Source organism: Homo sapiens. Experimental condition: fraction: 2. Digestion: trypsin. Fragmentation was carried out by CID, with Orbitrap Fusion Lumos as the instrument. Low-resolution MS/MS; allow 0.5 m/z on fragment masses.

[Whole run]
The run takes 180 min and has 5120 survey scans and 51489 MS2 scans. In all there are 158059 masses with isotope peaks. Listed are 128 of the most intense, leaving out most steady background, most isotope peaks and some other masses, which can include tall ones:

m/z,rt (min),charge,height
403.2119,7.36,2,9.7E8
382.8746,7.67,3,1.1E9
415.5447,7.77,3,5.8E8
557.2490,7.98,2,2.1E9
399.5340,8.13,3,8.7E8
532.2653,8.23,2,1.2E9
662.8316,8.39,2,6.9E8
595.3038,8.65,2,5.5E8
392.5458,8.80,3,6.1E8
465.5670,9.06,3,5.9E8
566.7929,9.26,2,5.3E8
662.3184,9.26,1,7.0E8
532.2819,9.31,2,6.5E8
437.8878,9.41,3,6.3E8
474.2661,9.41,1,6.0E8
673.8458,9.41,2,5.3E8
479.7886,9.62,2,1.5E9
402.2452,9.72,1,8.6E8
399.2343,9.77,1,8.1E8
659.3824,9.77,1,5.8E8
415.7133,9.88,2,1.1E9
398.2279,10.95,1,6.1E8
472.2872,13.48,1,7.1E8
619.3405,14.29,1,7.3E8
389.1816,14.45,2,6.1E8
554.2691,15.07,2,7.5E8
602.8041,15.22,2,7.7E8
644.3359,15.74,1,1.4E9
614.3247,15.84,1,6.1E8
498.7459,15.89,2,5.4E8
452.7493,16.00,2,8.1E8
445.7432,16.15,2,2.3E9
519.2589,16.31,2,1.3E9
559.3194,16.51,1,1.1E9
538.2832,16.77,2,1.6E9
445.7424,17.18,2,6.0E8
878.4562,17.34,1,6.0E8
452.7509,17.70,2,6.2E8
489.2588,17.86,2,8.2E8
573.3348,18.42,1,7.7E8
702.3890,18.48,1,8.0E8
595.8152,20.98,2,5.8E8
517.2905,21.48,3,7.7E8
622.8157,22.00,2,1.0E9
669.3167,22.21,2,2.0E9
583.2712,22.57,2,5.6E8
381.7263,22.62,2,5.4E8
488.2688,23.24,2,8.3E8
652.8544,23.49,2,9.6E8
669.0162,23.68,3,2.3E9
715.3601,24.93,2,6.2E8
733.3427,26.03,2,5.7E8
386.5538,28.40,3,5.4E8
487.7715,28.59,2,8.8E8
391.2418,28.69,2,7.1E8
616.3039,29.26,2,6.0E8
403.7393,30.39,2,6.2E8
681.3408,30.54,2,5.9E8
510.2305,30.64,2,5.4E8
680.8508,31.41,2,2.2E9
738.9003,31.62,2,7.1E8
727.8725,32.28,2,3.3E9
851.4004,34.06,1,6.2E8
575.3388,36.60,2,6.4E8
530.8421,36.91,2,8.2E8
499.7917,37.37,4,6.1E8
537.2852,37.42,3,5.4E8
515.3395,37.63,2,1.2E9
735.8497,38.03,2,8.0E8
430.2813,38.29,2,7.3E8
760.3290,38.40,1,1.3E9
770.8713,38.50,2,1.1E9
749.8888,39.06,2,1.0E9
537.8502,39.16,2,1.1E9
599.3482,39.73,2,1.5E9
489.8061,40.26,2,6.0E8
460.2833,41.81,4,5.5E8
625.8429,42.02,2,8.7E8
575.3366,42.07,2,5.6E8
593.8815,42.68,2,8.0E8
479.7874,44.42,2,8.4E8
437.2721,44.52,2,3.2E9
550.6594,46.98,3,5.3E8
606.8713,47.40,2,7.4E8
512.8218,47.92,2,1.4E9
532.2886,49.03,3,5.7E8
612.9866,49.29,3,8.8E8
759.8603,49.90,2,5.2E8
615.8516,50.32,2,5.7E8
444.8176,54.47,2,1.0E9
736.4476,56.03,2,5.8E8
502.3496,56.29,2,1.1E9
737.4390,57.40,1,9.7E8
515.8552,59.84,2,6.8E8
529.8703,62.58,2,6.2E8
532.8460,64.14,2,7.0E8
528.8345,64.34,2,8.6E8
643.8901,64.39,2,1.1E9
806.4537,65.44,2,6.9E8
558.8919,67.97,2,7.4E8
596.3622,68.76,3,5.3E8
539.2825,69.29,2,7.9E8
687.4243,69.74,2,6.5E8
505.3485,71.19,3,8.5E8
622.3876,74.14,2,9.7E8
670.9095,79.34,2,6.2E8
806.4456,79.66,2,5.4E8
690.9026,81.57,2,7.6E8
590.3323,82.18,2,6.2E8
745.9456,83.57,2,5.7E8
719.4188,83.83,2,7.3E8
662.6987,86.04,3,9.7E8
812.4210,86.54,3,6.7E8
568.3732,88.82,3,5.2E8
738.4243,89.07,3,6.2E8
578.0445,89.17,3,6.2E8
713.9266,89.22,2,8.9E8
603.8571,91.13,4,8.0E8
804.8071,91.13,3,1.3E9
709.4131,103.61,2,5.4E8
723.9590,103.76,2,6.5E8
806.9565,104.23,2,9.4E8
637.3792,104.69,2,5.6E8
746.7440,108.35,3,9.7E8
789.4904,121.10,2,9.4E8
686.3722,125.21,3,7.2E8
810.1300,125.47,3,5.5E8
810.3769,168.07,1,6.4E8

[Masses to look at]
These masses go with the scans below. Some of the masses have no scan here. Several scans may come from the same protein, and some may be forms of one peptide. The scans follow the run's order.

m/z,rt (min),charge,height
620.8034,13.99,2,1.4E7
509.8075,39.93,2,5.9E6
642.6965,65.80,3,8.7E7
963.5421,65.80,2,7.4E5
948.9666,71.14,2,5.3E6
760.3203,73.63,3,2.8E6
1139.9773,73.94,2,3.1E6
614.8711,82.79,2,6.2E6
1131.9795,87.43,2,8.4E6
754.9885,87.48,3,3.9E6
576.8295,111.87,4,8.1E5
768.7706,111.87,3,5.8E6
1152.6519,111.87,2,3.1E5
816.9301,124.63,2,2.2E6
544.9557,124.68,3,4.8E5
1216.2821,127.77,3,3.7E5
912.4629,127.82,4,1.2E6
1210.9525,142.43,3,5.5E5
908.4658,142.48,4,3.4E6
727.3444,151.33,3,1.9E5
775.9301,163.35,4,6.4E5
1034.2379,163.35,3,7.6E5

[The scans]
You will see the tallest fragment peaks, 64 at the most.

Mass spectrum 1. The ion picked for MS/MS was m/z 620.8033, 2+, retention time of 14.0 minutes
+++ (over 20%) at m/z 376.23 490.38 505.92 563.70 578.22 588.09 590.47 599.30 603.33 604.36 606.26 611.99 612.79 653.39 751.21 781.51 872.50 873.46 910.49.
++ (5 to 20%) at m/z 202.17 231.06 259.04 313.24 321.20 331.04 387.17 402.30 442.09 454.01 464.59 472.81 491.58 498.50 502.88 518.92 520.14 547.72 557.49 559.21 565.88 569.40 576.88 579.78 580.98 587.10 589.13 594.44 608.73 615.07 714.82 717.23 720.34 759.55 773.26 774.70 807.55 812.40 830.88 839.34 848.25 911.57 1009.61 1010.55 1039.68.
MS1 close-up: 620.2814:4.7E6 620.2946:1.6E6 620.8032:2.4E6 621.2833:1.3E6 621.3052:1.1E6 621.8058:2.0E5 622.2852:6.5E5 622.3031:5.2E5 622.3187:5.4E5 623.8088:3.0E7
Fragment annotation:
| m/z | ion |
|---|---|
| 202.17 | b2 |
| 313.24 | b3-H2O |
| 331.04 | b3 |
| 376.23 | y1 |
| 442.09 | b4-H2O |
| 490.38 | y2 |
| 491.58 | y2+i |
| 588.09 | b5 |
| 589.13 | b5+i |
| 611.99 | parent-H2O²⁺ |
| 653.39 | y3 |
| 751.21 | b6 |
| 781.51 | y4 |
| 848.25 | b7-NH3 |
| 910.49 | y5 |
| 911.57 | y5+i |
| 1039.68 | y6 |
Shortlist:
1. NSEEQYNK(+229.16) | confident

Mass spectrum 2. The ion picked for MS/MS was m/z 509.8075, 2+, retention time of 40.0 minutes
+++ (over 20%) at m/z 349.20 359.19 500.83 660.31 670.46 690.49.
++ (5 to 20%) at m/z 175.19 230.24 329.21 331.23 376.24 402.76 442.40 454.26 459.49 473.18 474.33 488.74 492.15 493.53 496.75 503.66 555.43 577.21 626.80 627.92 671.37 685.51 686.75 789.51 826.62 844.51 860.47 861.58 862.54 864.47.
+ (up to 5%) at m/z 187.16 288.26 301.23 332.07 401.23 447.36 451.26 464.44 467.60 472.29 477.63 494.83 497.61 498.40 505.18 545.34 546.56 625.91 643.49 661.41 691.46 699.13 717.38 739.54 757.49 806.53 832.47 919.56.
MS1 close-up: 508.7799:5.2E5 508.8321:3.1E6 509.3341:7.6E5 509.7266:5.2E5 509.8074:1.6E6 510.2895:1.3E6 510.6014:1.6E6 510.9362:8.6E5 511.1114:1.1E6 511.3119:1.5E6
Fragment annotation:
| m/z | ion |
|---|---|
| 175.19 | y1 |
| 301.23 | a1 |
| 329.21 | b1 |
| 331.23 | y3-H2O |
| 349.20 | y3 |
| 442.40 | b2 |
| 500.83 | parent-H2O²⁺ |
| 555.43 | b3 |
| 670.46 | b4 |
| 671.37 | b4+i |
| 690.49 | y6 |
| 691.46 | y6+i |
| 739.54 | b5-H2O |
| 757.49 | b5 |
| 844.51 | b6 |
Shortlist:
1. (+229.16)-VIIDSSR | confident

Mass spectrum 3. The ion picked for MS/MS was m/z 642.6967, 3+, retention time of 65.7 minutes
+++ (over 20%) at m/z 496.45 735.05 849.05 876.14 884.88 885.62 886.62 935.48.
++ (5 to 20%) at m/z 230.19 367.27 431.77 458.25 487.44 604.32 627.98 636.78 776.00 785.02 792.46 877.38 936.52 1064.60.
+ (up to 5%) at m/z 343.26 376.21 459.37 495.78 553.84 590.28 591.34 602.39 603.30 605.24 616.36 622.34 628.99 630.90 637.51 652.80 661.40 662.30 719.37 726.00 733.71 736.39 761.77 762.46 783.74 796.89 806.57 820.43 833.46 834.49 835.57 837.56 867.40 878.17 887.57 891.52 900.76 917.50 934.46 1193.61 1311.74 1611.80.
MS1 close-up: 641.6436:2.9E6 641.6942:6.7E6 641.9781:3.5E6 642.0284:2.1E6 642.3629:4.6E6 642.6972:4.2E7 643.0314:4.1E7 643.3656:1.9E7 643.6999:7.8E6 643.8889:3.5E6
Fragment annotation:
| m/z | ion |
|---|---|
| 343.26 | b1 |
| 367.27 | y2²⁺ |
| 376.21 | y1 |
| 431.77 | y3²⁺ |
| 458.25 | b2 |
| 496.45 | y4²⁺ |
| 604.32 | y6²⁺ |
| 636.78 | parent-H2O³⁺ |
| 661.40 | y7²⁺ |
| 719.37 | b4 |
| 735.05 | y8²⁺ |
| 776.00 | b9²⁺ |
| 792.46 | y9²⁺ |
| 820.43 | b5 |
| 935.48 | b6 |
| 936.52 | b6+i |
| 1064.60 | b7 |
| 1193.61 | b8 |
Shortlist:
1. (+229.16)-LDFNTDEEK(+229.16)K(+229.16) | confident

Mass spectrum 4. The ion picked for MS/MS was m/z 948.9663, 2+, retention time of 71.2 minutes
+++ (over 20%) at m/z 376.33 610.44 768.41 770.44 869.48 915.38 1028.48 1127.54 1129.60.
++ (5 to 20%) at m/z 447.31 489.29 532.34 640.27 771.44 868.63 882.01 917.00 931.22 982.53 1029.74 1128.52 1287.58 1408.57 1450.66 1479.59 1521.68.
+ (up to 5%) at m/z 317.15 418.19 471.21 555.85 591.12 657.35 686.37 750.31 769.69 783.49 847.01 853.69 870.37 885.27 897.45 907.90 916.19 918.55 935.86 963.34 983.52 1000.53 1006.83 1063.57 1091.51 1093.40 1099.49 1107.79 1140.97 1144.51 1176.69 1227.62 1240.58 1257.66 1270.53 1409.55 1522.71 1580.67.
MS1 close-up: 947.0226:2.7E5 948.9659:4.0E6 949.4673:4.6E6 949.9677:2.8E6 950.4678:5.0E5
Fragment annotation:
| m/z | ion |
|---|---|
| 317.15 | b1 |
| 376.33 | y1 |
| 418.19 | b2 |
| 447.31 | y2 |
| 471.21 | b3-H2O |
| 489.29 | b3 |
| 610.44 | y3 |
| 640.27 | b4 |
| 750.31 | b5-H2O |
| 768.41 | b5 |
| 770.44 | y4 |
| 771.44 | y4+i |
| 869.48 | y5 |
| 870.37 | y5+i |
| 897.45 | b6-H2O |
| 915.38 | b6 |
| 916.19 | b6+i |
| 982.53 | y6 |
| 983.52 | y6+i |
| 1000.53 | a7 |
| 1028.48 | b7 |
| 1127.54 | b8 |
| 1128.52 | b8+i |
| 1129.60 | y7 |
| 1240.58 | y8-NH3 |
| 1257.66 | y8 |
| 1270.53 | b9-NH3 |
| 1287.58 | b9 |
| 1408.57 | y9 |
| 1409.55 | y9+i |
| 1450.66 | b10 |
| 1521.68 | b11 |
| 1522.71 | b11+i |
| 1580.67 | y11 |
Shortlist:
1. (+229.16)-STAC(+47.98)QM(+15.99)LVC(+57.02)YAK(+229.16) | probable

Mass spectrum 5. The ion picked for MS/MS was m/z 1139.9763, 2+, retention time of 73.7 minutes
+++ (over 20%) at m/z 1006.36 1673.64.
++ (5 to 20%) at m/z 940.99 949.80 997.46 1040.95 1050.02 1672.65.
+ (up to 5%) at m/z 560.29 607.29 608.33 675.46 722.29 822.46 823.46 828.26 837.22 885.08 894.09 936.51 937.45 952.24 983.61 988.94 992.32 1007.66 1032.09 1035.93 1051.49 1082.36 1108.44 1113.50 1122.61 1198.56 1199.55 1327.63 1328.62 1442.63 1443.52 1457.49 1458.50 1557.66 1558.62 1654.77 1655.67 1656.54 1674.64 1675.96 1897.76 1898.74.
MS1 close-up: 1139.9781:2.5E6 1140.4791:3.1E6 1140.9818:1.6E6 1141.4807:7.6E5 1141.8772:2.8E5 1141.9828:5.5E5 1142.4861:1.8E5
Fragment annotation:
| m/z | ion |
|---|---|
| 607.29 | y5 |
| 822.46 | b5 |
| 936.51 | b6 |
| 937.45 | b6+i |
| 1051.49 | b7 |
| 1198.56 | b8 |
| 1199.55 | b8+i |
| 1327.63 | b9 |
| 1442.63 | b10 |
| 1557.66 | b11 |
| 1655.67 | b12-NH3 |
| 1656.54 | b12-NH3+i |
| 1672.65 | b12 |
| 1897.76 | b14 |
| 1898.74 | b14+i |
Shortlist:
1. (+229.16)-TQTDFNDM(+15.99)EDDDPQISY | probable

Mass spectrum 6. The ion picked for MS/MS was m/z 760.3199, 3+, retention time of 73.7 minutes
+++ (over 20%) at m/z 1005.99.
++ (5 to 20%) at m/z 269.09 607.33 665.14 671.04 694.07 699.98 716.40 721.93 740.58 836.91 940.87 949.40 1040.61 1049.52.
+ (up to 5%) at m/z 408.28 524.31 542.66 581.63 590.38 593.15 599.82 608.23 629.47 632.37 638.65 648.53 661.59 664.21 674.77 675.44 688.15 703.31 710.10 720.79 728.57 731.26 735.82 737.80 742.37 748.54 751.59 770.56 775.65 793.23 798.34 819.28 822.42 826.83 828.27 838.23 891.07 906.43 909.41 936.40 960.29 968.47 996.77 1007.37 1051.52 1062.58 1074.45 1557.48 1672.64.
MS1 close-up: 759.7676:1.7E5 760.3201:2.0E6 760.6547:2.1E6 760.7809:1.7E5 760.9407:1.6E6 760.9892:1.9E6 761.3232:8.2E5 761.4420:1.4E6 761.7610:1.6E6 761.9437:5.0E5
The same neutral mass as scan 5, at another charge and at about the same time. Recurring here: that scan's b5, b6, b7, b12 and y5.
Fragment annotation:
| m/z | ion |
|---|---|
| 269.09 | y2 |
| 599.82 | b8²⁺ |
| 607.33 | y5 |
| 608.23 | y5+i |
| 664.21 | b9²⁺ |
| 675.44 | b4 |
| 721.93 | b10²⁺ |
| 822.42 | b5 |
| 836.91 | b12²⁺ |
| 936.40 | b6 |
| 949.40 | b14²⁺ |
| 1005.99 | b15²⁺ |
| 1040.61 | b16-H2O²⁺ |
| 1049.52 | b16²⁺ |
| 1051.52 | b7 |
| 1672.64 | b12 |
Shortlist:
1. (+229.16)-TQTDFNDM(+15.99)EDDDPQISY | probable

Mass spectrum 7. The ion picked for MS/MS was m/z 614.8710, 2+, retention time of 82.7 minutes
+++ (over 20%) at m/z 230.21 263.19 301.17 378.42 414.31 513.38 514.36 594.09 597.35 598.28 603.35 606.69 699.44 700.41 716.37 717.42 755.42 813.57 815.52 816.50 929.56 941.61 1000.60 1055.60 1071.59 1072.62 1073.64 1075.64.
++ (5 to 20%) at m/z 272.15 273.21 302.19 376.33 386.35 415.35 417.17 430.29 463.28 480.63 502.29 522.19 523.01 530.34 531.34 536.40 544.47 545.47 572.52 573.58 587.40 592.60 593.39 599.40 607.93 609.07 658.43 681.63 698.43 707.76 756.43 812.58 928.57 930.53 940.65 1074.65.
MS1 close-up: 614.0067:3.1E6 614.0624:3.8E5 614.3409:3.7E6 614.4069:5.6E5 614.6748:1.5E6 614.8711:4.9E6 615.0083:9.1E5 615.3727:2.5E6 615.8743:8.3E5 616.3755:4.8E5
Fragment annotation:
| m/z | ion |
|---|---|
| 272.15 | y2-NH3 |
| 273.21 | a1 |
| 301.17 | b1 |
| 386.35 | a2 |
| 414.31 | b2 |
| 417.17 | y3 |
| 513.38 | b3 |
| 530.34 | y4 |
| 681.63 | b4-H2O |
| 698.43 | y5-H2O |
| 699.44 | b4 |
| 716.37 | y5 |
| 812.58 | b5 |
| 815.52 | y6 |
| 928.57 | y7 |
| 940.65 | b6 |
Shortlist:
1. (+229.16)-AIVWLQNR | confident

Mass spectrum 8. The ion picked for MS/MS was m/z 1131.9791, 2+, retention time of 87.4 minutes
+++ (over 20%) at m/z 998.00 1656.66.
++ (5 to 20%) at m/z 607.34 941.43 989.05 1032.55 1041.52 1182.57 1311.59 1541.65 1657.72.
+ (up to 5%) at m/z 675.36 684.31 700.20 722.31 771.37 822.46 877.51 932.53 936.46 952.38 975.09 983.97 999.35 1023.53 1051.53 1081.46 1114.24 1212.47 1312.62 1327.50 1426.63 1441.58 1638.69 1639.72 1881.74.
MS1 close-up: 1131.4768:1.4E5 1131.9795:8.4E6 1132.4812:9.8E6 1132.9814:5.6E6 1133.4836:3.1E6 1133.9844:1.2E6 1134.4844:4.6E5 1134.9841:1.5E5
Relative to scan 6, this peptide measures about 15.99 Da lighter. Shared peaks include scan 6's b4, b5, b6, b7 and y5. Shifted by that mass: scan 6's b12 to 1656.66.
Fragment annotation:
| m/z | ion |
|---|---|
| 607.34 | y5 |
| 675.36 | b4 |
| 722.31 | y6 |
| 822.46 | b5 |
| 936.46 | b6 |
| 952.38 | y8 |
| 1051.53 | b7 |
| 1081.46 | y9 |
| 1182.57 | b8 |
| 1311.59 | b9 |
| 1312.62 | b9+i |
| 1426.63 | b10 |
| 1541.65 | b11 |
| 1638.69 | b12-H2O |
| 1656.66 | b12 |
| 1657.72 | b12+i |
| 1881.74 | b14 |
Shortlist:
1. (+229.16)-TQTDFNDMEDDDPQISY | confident

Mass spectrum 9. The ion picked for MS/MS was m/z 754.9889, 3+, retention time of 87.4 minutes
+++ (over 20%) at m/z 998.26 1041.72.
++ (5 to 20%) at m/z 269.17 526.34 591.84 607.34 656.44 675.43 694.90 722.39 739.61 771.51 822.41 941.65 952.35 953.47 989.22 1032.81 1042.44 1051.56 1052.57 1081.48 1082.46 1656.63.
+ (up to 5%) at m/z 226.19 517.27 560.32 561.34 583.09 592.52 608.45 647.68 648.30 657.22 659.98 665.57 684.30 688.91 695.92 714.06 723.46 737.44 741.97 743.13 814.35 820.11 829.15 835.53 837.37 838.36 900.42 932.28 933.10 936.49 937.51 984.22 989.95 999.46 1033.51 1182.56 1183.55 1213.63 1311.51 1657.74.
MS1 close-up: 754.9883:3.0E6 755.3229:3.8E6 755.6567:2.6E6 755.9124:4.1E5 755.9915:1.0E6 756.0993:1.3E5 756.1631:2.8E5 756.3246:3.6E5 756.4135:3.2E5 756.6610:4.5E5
The same neutral mass as scan 8, at another charge and at about the same time. The peaks in common include that scan's b7, b8, b9, b12, y5, y6, y8 and y9.
Fragment annotation:
| m/z | ion |
|---|---|
| 269.17 | y2 |
| 526.34 | b7²⁺ |
| 560.32 | b3 |
| 591.84 | b8²⁺ |
| 607.34 | y5 |
| 608.45 | y5+i |
| 656.44 | b9²⁺ |
| 675.43 | b4 |
| 714.06 | b10²⁺ |
| 722.39 | y6 |
| 723.46 | y6+i |
| 771.51 | b11²⁺ |
| 822.41 | b5 |
| 837.37 | y7 |
| 936.49 | b6 |
| 937.51 | b6+i |
| 941.65 | b14²⁺ |
| 952.35 | y8 |
| 953.47 | y8+i |
| 989.22 | b15-H2O²⁺ |
| 998.26 | b15²⁺ |
| 1033.51 | b7-H2O |
| 1041.72 | b16²⁺ |
| 1051.56 | b7 |
| 1052.57 | b7+i |
| 1081.48 | y9 |
| 1082.46 | y9+i |
| 1182.56 | b8 |
| 1311.51 | b9 |
| 1656.63 | b12 |
| 1657.74 | b12+i |
Shortlist:
1. (+229.16)-TQTDFNDMEDDDPQISY | confident

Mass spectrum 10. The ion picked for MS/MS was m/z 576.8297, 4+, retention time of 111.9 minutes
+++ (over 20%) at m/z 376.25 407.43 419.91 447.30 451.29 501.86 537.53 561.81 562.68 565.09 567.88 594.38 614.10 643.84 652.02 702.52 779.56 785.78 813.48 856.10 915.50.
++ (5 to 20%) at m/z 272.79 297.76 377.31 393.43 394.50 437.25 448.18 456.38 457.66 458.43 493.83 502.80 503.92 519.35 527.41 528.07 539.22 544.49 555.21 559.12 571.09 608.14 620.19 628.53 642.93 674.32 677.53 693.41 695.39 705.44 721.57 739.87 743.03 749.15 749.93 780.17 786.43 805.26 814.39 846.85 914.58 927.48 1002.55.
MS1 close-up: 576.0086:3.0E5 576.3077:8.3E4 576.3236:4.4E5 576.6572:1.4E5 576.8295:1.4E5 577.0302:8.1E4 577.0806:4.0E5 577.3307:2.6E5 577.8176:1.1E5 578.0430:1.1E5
Fragment annotation:
| m/z | ion |
|---|---|
| 376.25 | y1 |
| 447.30 | y2 |
| 448.18 | y2+i |
| 451.29 | b7²⁺ |
| 594.38 | y3 |
| 614.10 | b10²⁺ |
| 652.02 | y10²⁺ |
| 695.39 | y4 |
| 702.52 | y11²⁺ |
| 705.44 | b5 |
| 749.15 | b13²⁺ |
| 856.10 | b15²⁺ |
| 1002.55 | b8 |
Shortlist:
1. (+229.16)-FPSSGPVTPQPTALTFAK(+229.16) | confident

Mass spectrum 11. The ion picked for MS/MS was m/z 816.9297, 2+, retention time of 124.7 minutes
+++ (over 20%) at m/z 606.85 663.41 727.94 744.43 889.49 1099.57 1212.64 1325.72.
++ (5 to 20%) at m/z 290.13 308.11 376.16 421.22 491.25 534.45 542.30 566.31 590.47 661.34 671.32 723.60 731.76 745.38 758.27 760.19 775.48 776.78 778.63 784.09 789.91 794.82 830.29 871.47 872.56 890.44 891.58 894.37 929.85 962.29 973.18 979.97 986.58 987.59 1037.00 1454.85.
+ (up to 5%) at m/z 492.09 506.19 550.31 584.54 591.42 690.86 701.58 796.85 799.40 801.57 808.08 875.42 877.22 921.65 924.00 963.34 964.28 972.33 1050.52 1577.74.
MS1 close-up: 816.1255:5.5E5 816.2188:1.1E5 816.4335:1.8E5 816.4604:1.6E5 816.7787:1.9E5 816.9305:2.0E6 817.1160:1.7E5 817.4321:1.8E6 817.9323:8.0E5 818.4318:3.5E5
Fragment annotation:
| m/z | ion |
|---|---|
| 290.13 | y2-H2O |
| 308.11 | y2 |
| 421.22 | y3 |
| 542.30 | b4 |
| 671.32 | b5 |
| 744.43 | y6 |
| 745.38 | y6+i |
| 808.08 | parent-H2O²⁺ |
| 871.47 | b7-H2O |
| 872.56 | b7-H2O+i |
| 875.42 | y7 |
| 889.49 | b7 |
| 890.44 | b7+i |
| 986.58 | b8 |
| 987.59 | b8+i |
| 1099.57 | b9 |
| 1212.64 | b10 |
| 1325.72 | b11 |
| 1454.85 | b12 |
Shortlist:
1. (+229.16)-VAAAESMPLLLEC(+57.02) | confident

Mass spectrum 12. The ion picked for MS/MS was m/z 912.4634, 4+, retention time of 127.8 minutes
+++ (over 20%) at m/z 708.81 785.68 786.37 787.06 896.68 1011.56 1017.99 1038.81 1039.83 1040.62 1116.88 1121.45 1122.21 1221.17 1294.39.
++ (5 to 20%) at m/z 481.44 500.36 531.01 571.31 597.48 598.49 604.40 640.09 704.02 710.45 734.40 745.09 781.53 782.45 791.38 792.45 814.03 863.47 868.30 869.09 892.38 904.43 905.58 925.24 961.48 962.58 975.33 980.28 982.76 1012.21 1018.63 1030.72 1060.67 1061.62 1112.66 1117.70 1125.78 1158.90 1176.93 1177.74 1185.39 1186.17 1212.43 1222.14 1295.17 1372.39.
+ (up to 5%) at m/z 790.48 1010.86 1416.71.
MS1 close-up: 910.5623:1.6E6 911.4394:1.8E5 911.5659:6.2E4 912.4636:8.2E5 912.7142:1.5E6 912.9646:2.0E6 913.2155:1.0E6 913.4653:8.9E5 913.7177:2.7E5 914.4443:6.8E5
Fragment annotation:
| m/z | ion |
|---|---|
| 571.31 | b4 |
| 597.48 | y5 |
| 598.49 | y5+i |
| 710.45 | y6 |
| 734.40 | b5 |
| 781.53 | y7 |
| 785.68 | b13²⁺ |
| 790.48 | y20³⁺ |
| 791.38 | b6 |
| 792.45 | b6+i |
| 863.47 | y22³⁺ |
| 904.43 | b7 |
| 905.58 | b7+i |
| 925.24 | y15²⁺ |
| 961.48 | b8 |
| 962.58 | b8+i |
| 982.76 | y16²⁺ |
| 1011.56 | y9 |
| 1038.81 | b18²⁺ |
| 1039.83 | y18²⁺ |
| 1060.67 | b9 |
| 1061.62 | b9+i |
| 1116.88 | b19²⁺ |
| 1121.45 | y19²⁺ |
| 1185.39 | y20²⁺ |
| 1294.39 | y22²⁺ |
| 1372.39 | y24²⁺ |
Shortlist:
1. (+229.16)-QAAAYGLGVM(+15.99)AQYGGDNYRPFC(+57.02)TEALPLLVR | confident

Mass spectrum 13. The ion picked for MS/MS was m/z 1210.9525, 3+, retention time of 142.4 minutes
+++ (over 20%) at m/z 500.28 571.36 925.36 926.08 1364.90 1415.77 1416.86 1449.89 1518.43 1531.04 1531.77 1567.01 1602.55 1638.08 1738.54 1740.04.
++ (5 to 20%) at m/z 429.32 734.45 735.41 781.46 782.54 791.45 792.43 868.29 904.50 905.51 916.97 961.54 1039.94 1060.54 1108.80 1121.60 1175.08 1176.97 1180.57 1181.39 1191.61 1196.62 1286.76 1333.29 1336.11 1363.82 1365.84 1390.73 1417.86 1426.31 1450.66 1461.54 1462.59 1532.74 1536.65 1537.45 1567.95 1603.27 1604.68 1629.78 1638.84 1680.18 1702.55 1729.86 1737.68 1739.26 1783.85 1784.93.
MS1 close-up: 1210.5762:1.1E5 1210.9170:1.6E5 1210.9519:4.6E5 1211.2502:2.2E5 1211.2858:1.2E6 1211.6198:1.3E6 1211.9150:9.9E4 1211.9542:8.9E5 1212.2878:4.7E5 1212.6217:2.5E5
Relative to scan 12, the neutral mass is about 15.99 Da lighter. The peaks in common include that scan's b5, b6, b7, b8, b9, y7, y15²⁺ and y18²⁺. Shifted by that mass, divided by the ion's charge: scan 12's b19²⁺ to 1108.80.
Fragment annotation:
| m/z | ion |
|---|---|
| 429.32 | b2 |
| 500.28 | b3 or y4 |
| 571.36 | b4 |
| 734.45 | b5 |
| 781.46 | y7 |
| 791.45 | b6 |
| 792.43 | b6+i |
| 904.50 | b7 |
| 905.51 | b7+i |
| 925.36 | y15²⁺ |
| 961.54 | b8 |
| 1039.94 | y18²⁺ |
| 1060.54 | b9 |
| 1108.80 | b19²⁺ |
| 1191.61 | b10 |
| 1336.11 | y23²⁺ |
| 1390.73 | b12 |
| 1415.77 | y12 |
| 1416.86 | b24-H2O²⁺ |
| 1461.54 | b25²⁺ |
| 1531.04 | y27²⁺ |
Shortlist:
1. (+229.16)-QAAAYGLGVMAQYGGDNYRPFC(+57.02)TEALPLLVR | confident

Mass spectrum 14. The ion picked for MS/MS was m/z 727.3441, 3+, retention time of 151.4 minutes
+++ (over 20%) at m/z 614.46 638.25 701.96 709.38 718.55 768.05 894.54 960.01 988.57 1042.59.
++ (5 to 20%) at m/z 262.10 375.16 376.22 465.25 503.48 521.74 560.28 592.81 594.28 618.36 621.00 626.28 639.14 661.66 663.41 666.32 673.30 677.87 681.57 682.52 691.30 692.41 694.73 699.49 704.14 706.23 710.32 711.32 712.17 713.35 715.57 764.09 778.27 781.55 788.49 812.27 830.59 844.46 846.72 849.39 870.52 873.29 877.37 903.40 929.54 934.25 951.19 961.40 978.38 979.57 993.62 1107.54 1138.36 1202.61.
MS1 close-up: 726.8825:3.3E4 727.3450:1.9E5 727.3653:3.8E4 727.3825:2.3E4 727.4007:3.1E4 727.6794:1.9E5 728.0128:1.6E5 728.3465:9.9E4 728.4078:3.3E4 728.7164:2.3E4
Fragment annotation:
| m/z | ion |
|---|---|
| 262.10 | y2 |
| 375.16 | y3 |
| 521.74 | b8²⁺ |
| 592.81 | b9-H2O²⁺ |
| 614.46 | b4 |
| 618.36 | y5 |
| 666.32 | b10²⁺ |
| 701.96 | b11²⁺ |
| 715.57 | b5 |
| 778.27 | y6 |
| 830.59 | b13-H2O²⁺ or b6 |
| 849.39 | y7 |
| 894.54 | b14-H2O²⁺ |
| 903.40 | b14²⁺ |
| 929.54 | b7 |
| 951.19 | b15-H2O²⁺ |
| 960.01 | b15²⁺ |
| 961.40 | y8-NH3 |
| 978.38 | y8 |
| 979.57 | b16-H2O²⁺ |
| 988.57 | b16²⁺ |
| 1042.59 | b8 |
| 1138.36 | y9 |
| 1202.61 | b9 |
Shortlist:
1. (+229.16)-DLGVTDVLC(+57.02)EAC(+57.02)DQLGW | confident

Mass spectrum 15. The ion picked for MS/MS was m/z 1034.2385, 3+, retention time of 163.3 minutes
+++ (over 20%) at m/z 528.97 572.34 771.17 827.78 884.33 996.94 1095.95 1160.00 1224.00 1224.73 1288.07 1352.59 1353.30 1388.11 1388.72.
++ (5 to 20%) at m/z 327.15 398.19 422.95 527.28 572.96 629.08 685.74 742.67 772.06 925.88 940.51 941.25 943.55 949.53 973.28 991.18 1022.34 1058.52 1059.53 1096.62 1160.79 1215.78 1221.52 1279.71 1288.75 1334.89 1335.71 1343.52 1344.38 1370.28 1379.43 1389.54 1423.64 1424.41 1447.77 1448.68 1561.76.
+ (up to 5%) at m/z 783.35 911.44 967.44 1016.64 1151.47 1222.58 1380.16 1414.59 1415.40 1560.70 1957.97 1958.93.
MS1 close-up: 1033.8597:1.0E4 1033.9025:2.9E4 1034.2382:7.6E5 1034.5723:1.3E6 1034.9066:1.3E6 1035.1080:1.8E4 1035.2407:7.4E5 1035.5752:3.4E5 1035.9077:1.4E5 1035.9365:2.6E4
Fragment annotation:
| m/z | ion |
|---|---|
| 327.15 | b4 |
| 398.19 | b5 |
| 422.95 | y5²⁺ |
| 527.28 | b6 |
| 528.97 | y7²⁺ |
| 572.34 | y8²⁺ |
| 629.08 | y9²⁺ |
| 685.74 | y10²⁺ |
| 742.67 | y11²⁺ |
| 771.17 | y12²⁺ |
| 783.35 | b8 |
| 827.78 | y13²⁺ |
| 884.33 | y14²⁺ |
| 911.44 | b9 |
| 925.88 | y22³⁺ |
| 940.51 | y15²⁺ |
| 949.53 | y23³⁺ |
| 973.28 | y24³⁺ |
| 996.94 | y25³⁺ |
| 1022.34 | y16²⁺ |
| 1058.52 | b10 |
| 1059.53 | b10+i |
| 1095.95 | y17²⁺ |
| 1160.00 | y18²⁺ |
| 1221.52 | b11 |
| 1222.58 | b11+i |
| 1224.00 | y19²⁺ |
| 1288.07 | y20²⁺ |
| 1334.89 | b12 |
| 1335.71 | b12+i |
| 1343.52 | y21-H2O²⁺ |
| 1352.59 | y21²⁺ |
| 1388.11 | y22²⁺ |
| 1423.64 | y23²⁺ |
| 1447.77 | b13 |
| 1448.68 | b13+i |
| 1560.70 | b14 |
| 1957.97 | b18 |
| 1958.93 | b18+i |
Shortlist:
1. (+42.01)-AAAAAEQQQFYLLLGNLLSPDNVVRK(+229.16) | confident

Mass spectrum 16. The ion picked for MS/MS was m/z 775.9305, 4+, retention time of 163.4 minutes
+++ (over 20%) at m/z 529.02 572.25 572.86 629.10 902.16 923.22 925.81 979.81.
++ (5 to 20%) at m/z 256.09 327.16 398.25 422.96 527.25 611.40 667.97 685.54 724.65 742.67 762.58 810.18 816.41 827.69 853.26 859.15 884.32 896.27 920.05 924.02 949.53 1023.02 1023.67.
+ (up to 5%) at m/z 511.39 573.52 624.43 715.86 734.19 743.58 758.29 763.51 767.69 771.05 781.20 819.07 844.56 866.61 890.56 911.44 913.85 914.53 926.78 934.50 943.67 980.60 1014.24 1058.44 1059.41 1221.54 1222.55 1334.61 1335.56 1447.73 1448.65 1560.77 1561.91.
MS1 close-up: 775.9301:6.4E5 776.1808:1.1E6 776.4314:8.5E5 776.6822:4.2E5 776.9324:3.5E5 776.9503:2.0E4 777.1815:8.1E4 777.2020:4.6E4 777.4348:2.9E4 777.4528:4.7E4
The same neutral mass as scan 15, at another charge and at about the same time. Shared peaks include scan 15's y9²⁺, y10²⁺, y11²⁺, y12²⁺, y13²⁺, y14²⁺, y22³⁺ and y23³⁺.
Fragment annotation:
| m/z | ion |
|---|---|
| 256.09 | b3 |
| 327.16 | b4 |
| 398.25 | b5 |
| 422.96 | y5²⁺ |
| 527.25 | b6 |
| 529.02 | y7²⁺ |
| 572.25 | y8²⁺ |
| 629.10 | y9²⁺ |
| 667.97 | b12²⁺ |
| 685.54 | y10²⁺ |
| 724.65 | b13²⁺ |
| 742.67 | y11²⁺ |
| 771.05 | y12²⁺ |
| 781.20 | b14²⁺ |
| 827.69 | y13²⁺ |
| 844.56 | y5 |
| 859.15 | y20³⁺ |
| 866.61 | b16²⁺ |
| 884.32 | y14²⁺ |
| 896.27 | y21-H2O³⁺ or y21-NH3³⁺ |
| 902.16 | y21³⁺ |
| 911.44 | b9 |
| 923.22 | b17²⁺ |
| 925.81 | y22³⁺ |
| 949.53 | y23³⁺ |
| 979.81 | b18²⁺ |
| 1023.02 | b19²⁺ |
| 1058.44 | b10 |
| 1059.41 | b10+i |
| 1221.54 | b11 |
| 1222.55 | b11+i |
| 1334.61 | b12 |
| 1335.56 | b12+i |
| 1447.73 | b13 |
| 1448.65 | b13+i |
| 1560.77 | b14 |
| 1561.91 | b14+i |
Shortlist:
1. (+42.01)-AAAAAEQQQFYLLLGNLLSPDNVVRK(+229.16) | confident

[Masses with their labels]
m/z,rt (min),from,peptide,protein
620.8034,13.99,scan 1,NSEEQYNK(+229.16),MTREX
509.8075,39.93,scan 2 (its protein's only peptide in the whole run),(+229.16)-VIIDSSR,CTTNBP2 (rests on one peptide)
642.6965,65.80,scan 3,(+229.16)-LDFNTDEEK(+229.16)K(+229.16),MTREX
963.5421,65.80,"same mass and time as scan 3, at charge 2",(+229.16)-LDFNTDEEK(+229.16)K(+229.16),MTREX
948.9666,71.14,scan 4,(+229.16)-STAC(+47.98)QM(+15.99)LVC(+57.02)YAK(+229.16),IPO5
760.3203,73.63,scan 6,(+229.16)-TQTDFNDM(+15.99)EDDDPQISY,IPO5
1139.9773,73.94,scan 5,(+229.16)-TQTDFNDM(+15.99)EDDDPQISY,IPO5
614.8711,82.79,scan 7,(+229.16)-AIVWLQNR,HECTD1
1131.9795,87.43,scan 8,(+229.16)-TQTDFNDMEDDDPQISY,IPO5
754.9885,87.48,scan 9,(+229.16)-TQTDFNDMEDDDPQISY,IPO5
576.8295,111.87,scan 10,(+229.16)-FPSSGPVTPQPTALTFAK(+229.16),AUP1
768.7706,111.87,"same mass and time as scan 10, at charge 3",(+229.16)-FPSSGPVTPQPTALTFAK(+229.16),AUP1
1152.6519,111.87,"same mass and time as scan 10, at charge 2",(+229.16)-FPSSGPVTPQPTALTFAK(+229.16),AUP1
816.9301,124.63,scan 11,(+229.16)-VAAAESMPLLLEC(+57.02),IPO5
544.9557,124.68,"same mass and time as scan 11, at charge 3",(+229.16)-VAAAESMPLLLEC(+57.02),IPO5
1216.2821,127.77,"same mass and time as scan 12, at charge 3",(+229.16)-QAAAYGLGVM(+15.99)AQYGGDNYRPFC(+57.02)TEALPLLVR,IPO5
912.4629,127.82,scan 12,(+229.16)-QAAAYGLGVM(+15.99)AQYGGDNYRPFC(+57.02)TEALPLLVR,IPO5
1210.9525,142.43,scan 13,(+229.16)-QAAAYGLGVMAQYGGDNYRPFC(+57.02)TEALPLLVR,IPO5
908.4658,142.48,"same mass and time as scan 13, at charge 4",(+229.16)-QAAAYGLGVMAQYGGDNYRPFC(+57.02)TEALPLLVR,IPO5
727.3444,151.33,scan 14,(+229.16)-DLGVTDVLC(+57.02)EAC(+57.02)DQLGW,DDX47
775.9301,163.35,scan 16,(+42.01)-AAAAAEQQQFYLLLGNLLSPDNVVRK(+229.16),IPO5
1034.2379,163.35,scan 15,(+42.01)-AAAAAEQQQFYLLLGNLLSPDNVVRK(+229.16),IPO5

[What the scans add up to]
- Scans 1 and 3: 2 peptides of Exosome RNA helicase MTR4 (MTREX, P42285). These scans cover residues 409-418 and 607-614 of its 1042 residues.
- Scans 4, 5, 6, 8, 9, 11, 12, 13, 15 and 16: 5 peptides of Importin-5 (IPO5, O00410). These scans cover residues 2-27, 587-603, 679-690, 721-733 and 923-953 of its 1097 residues.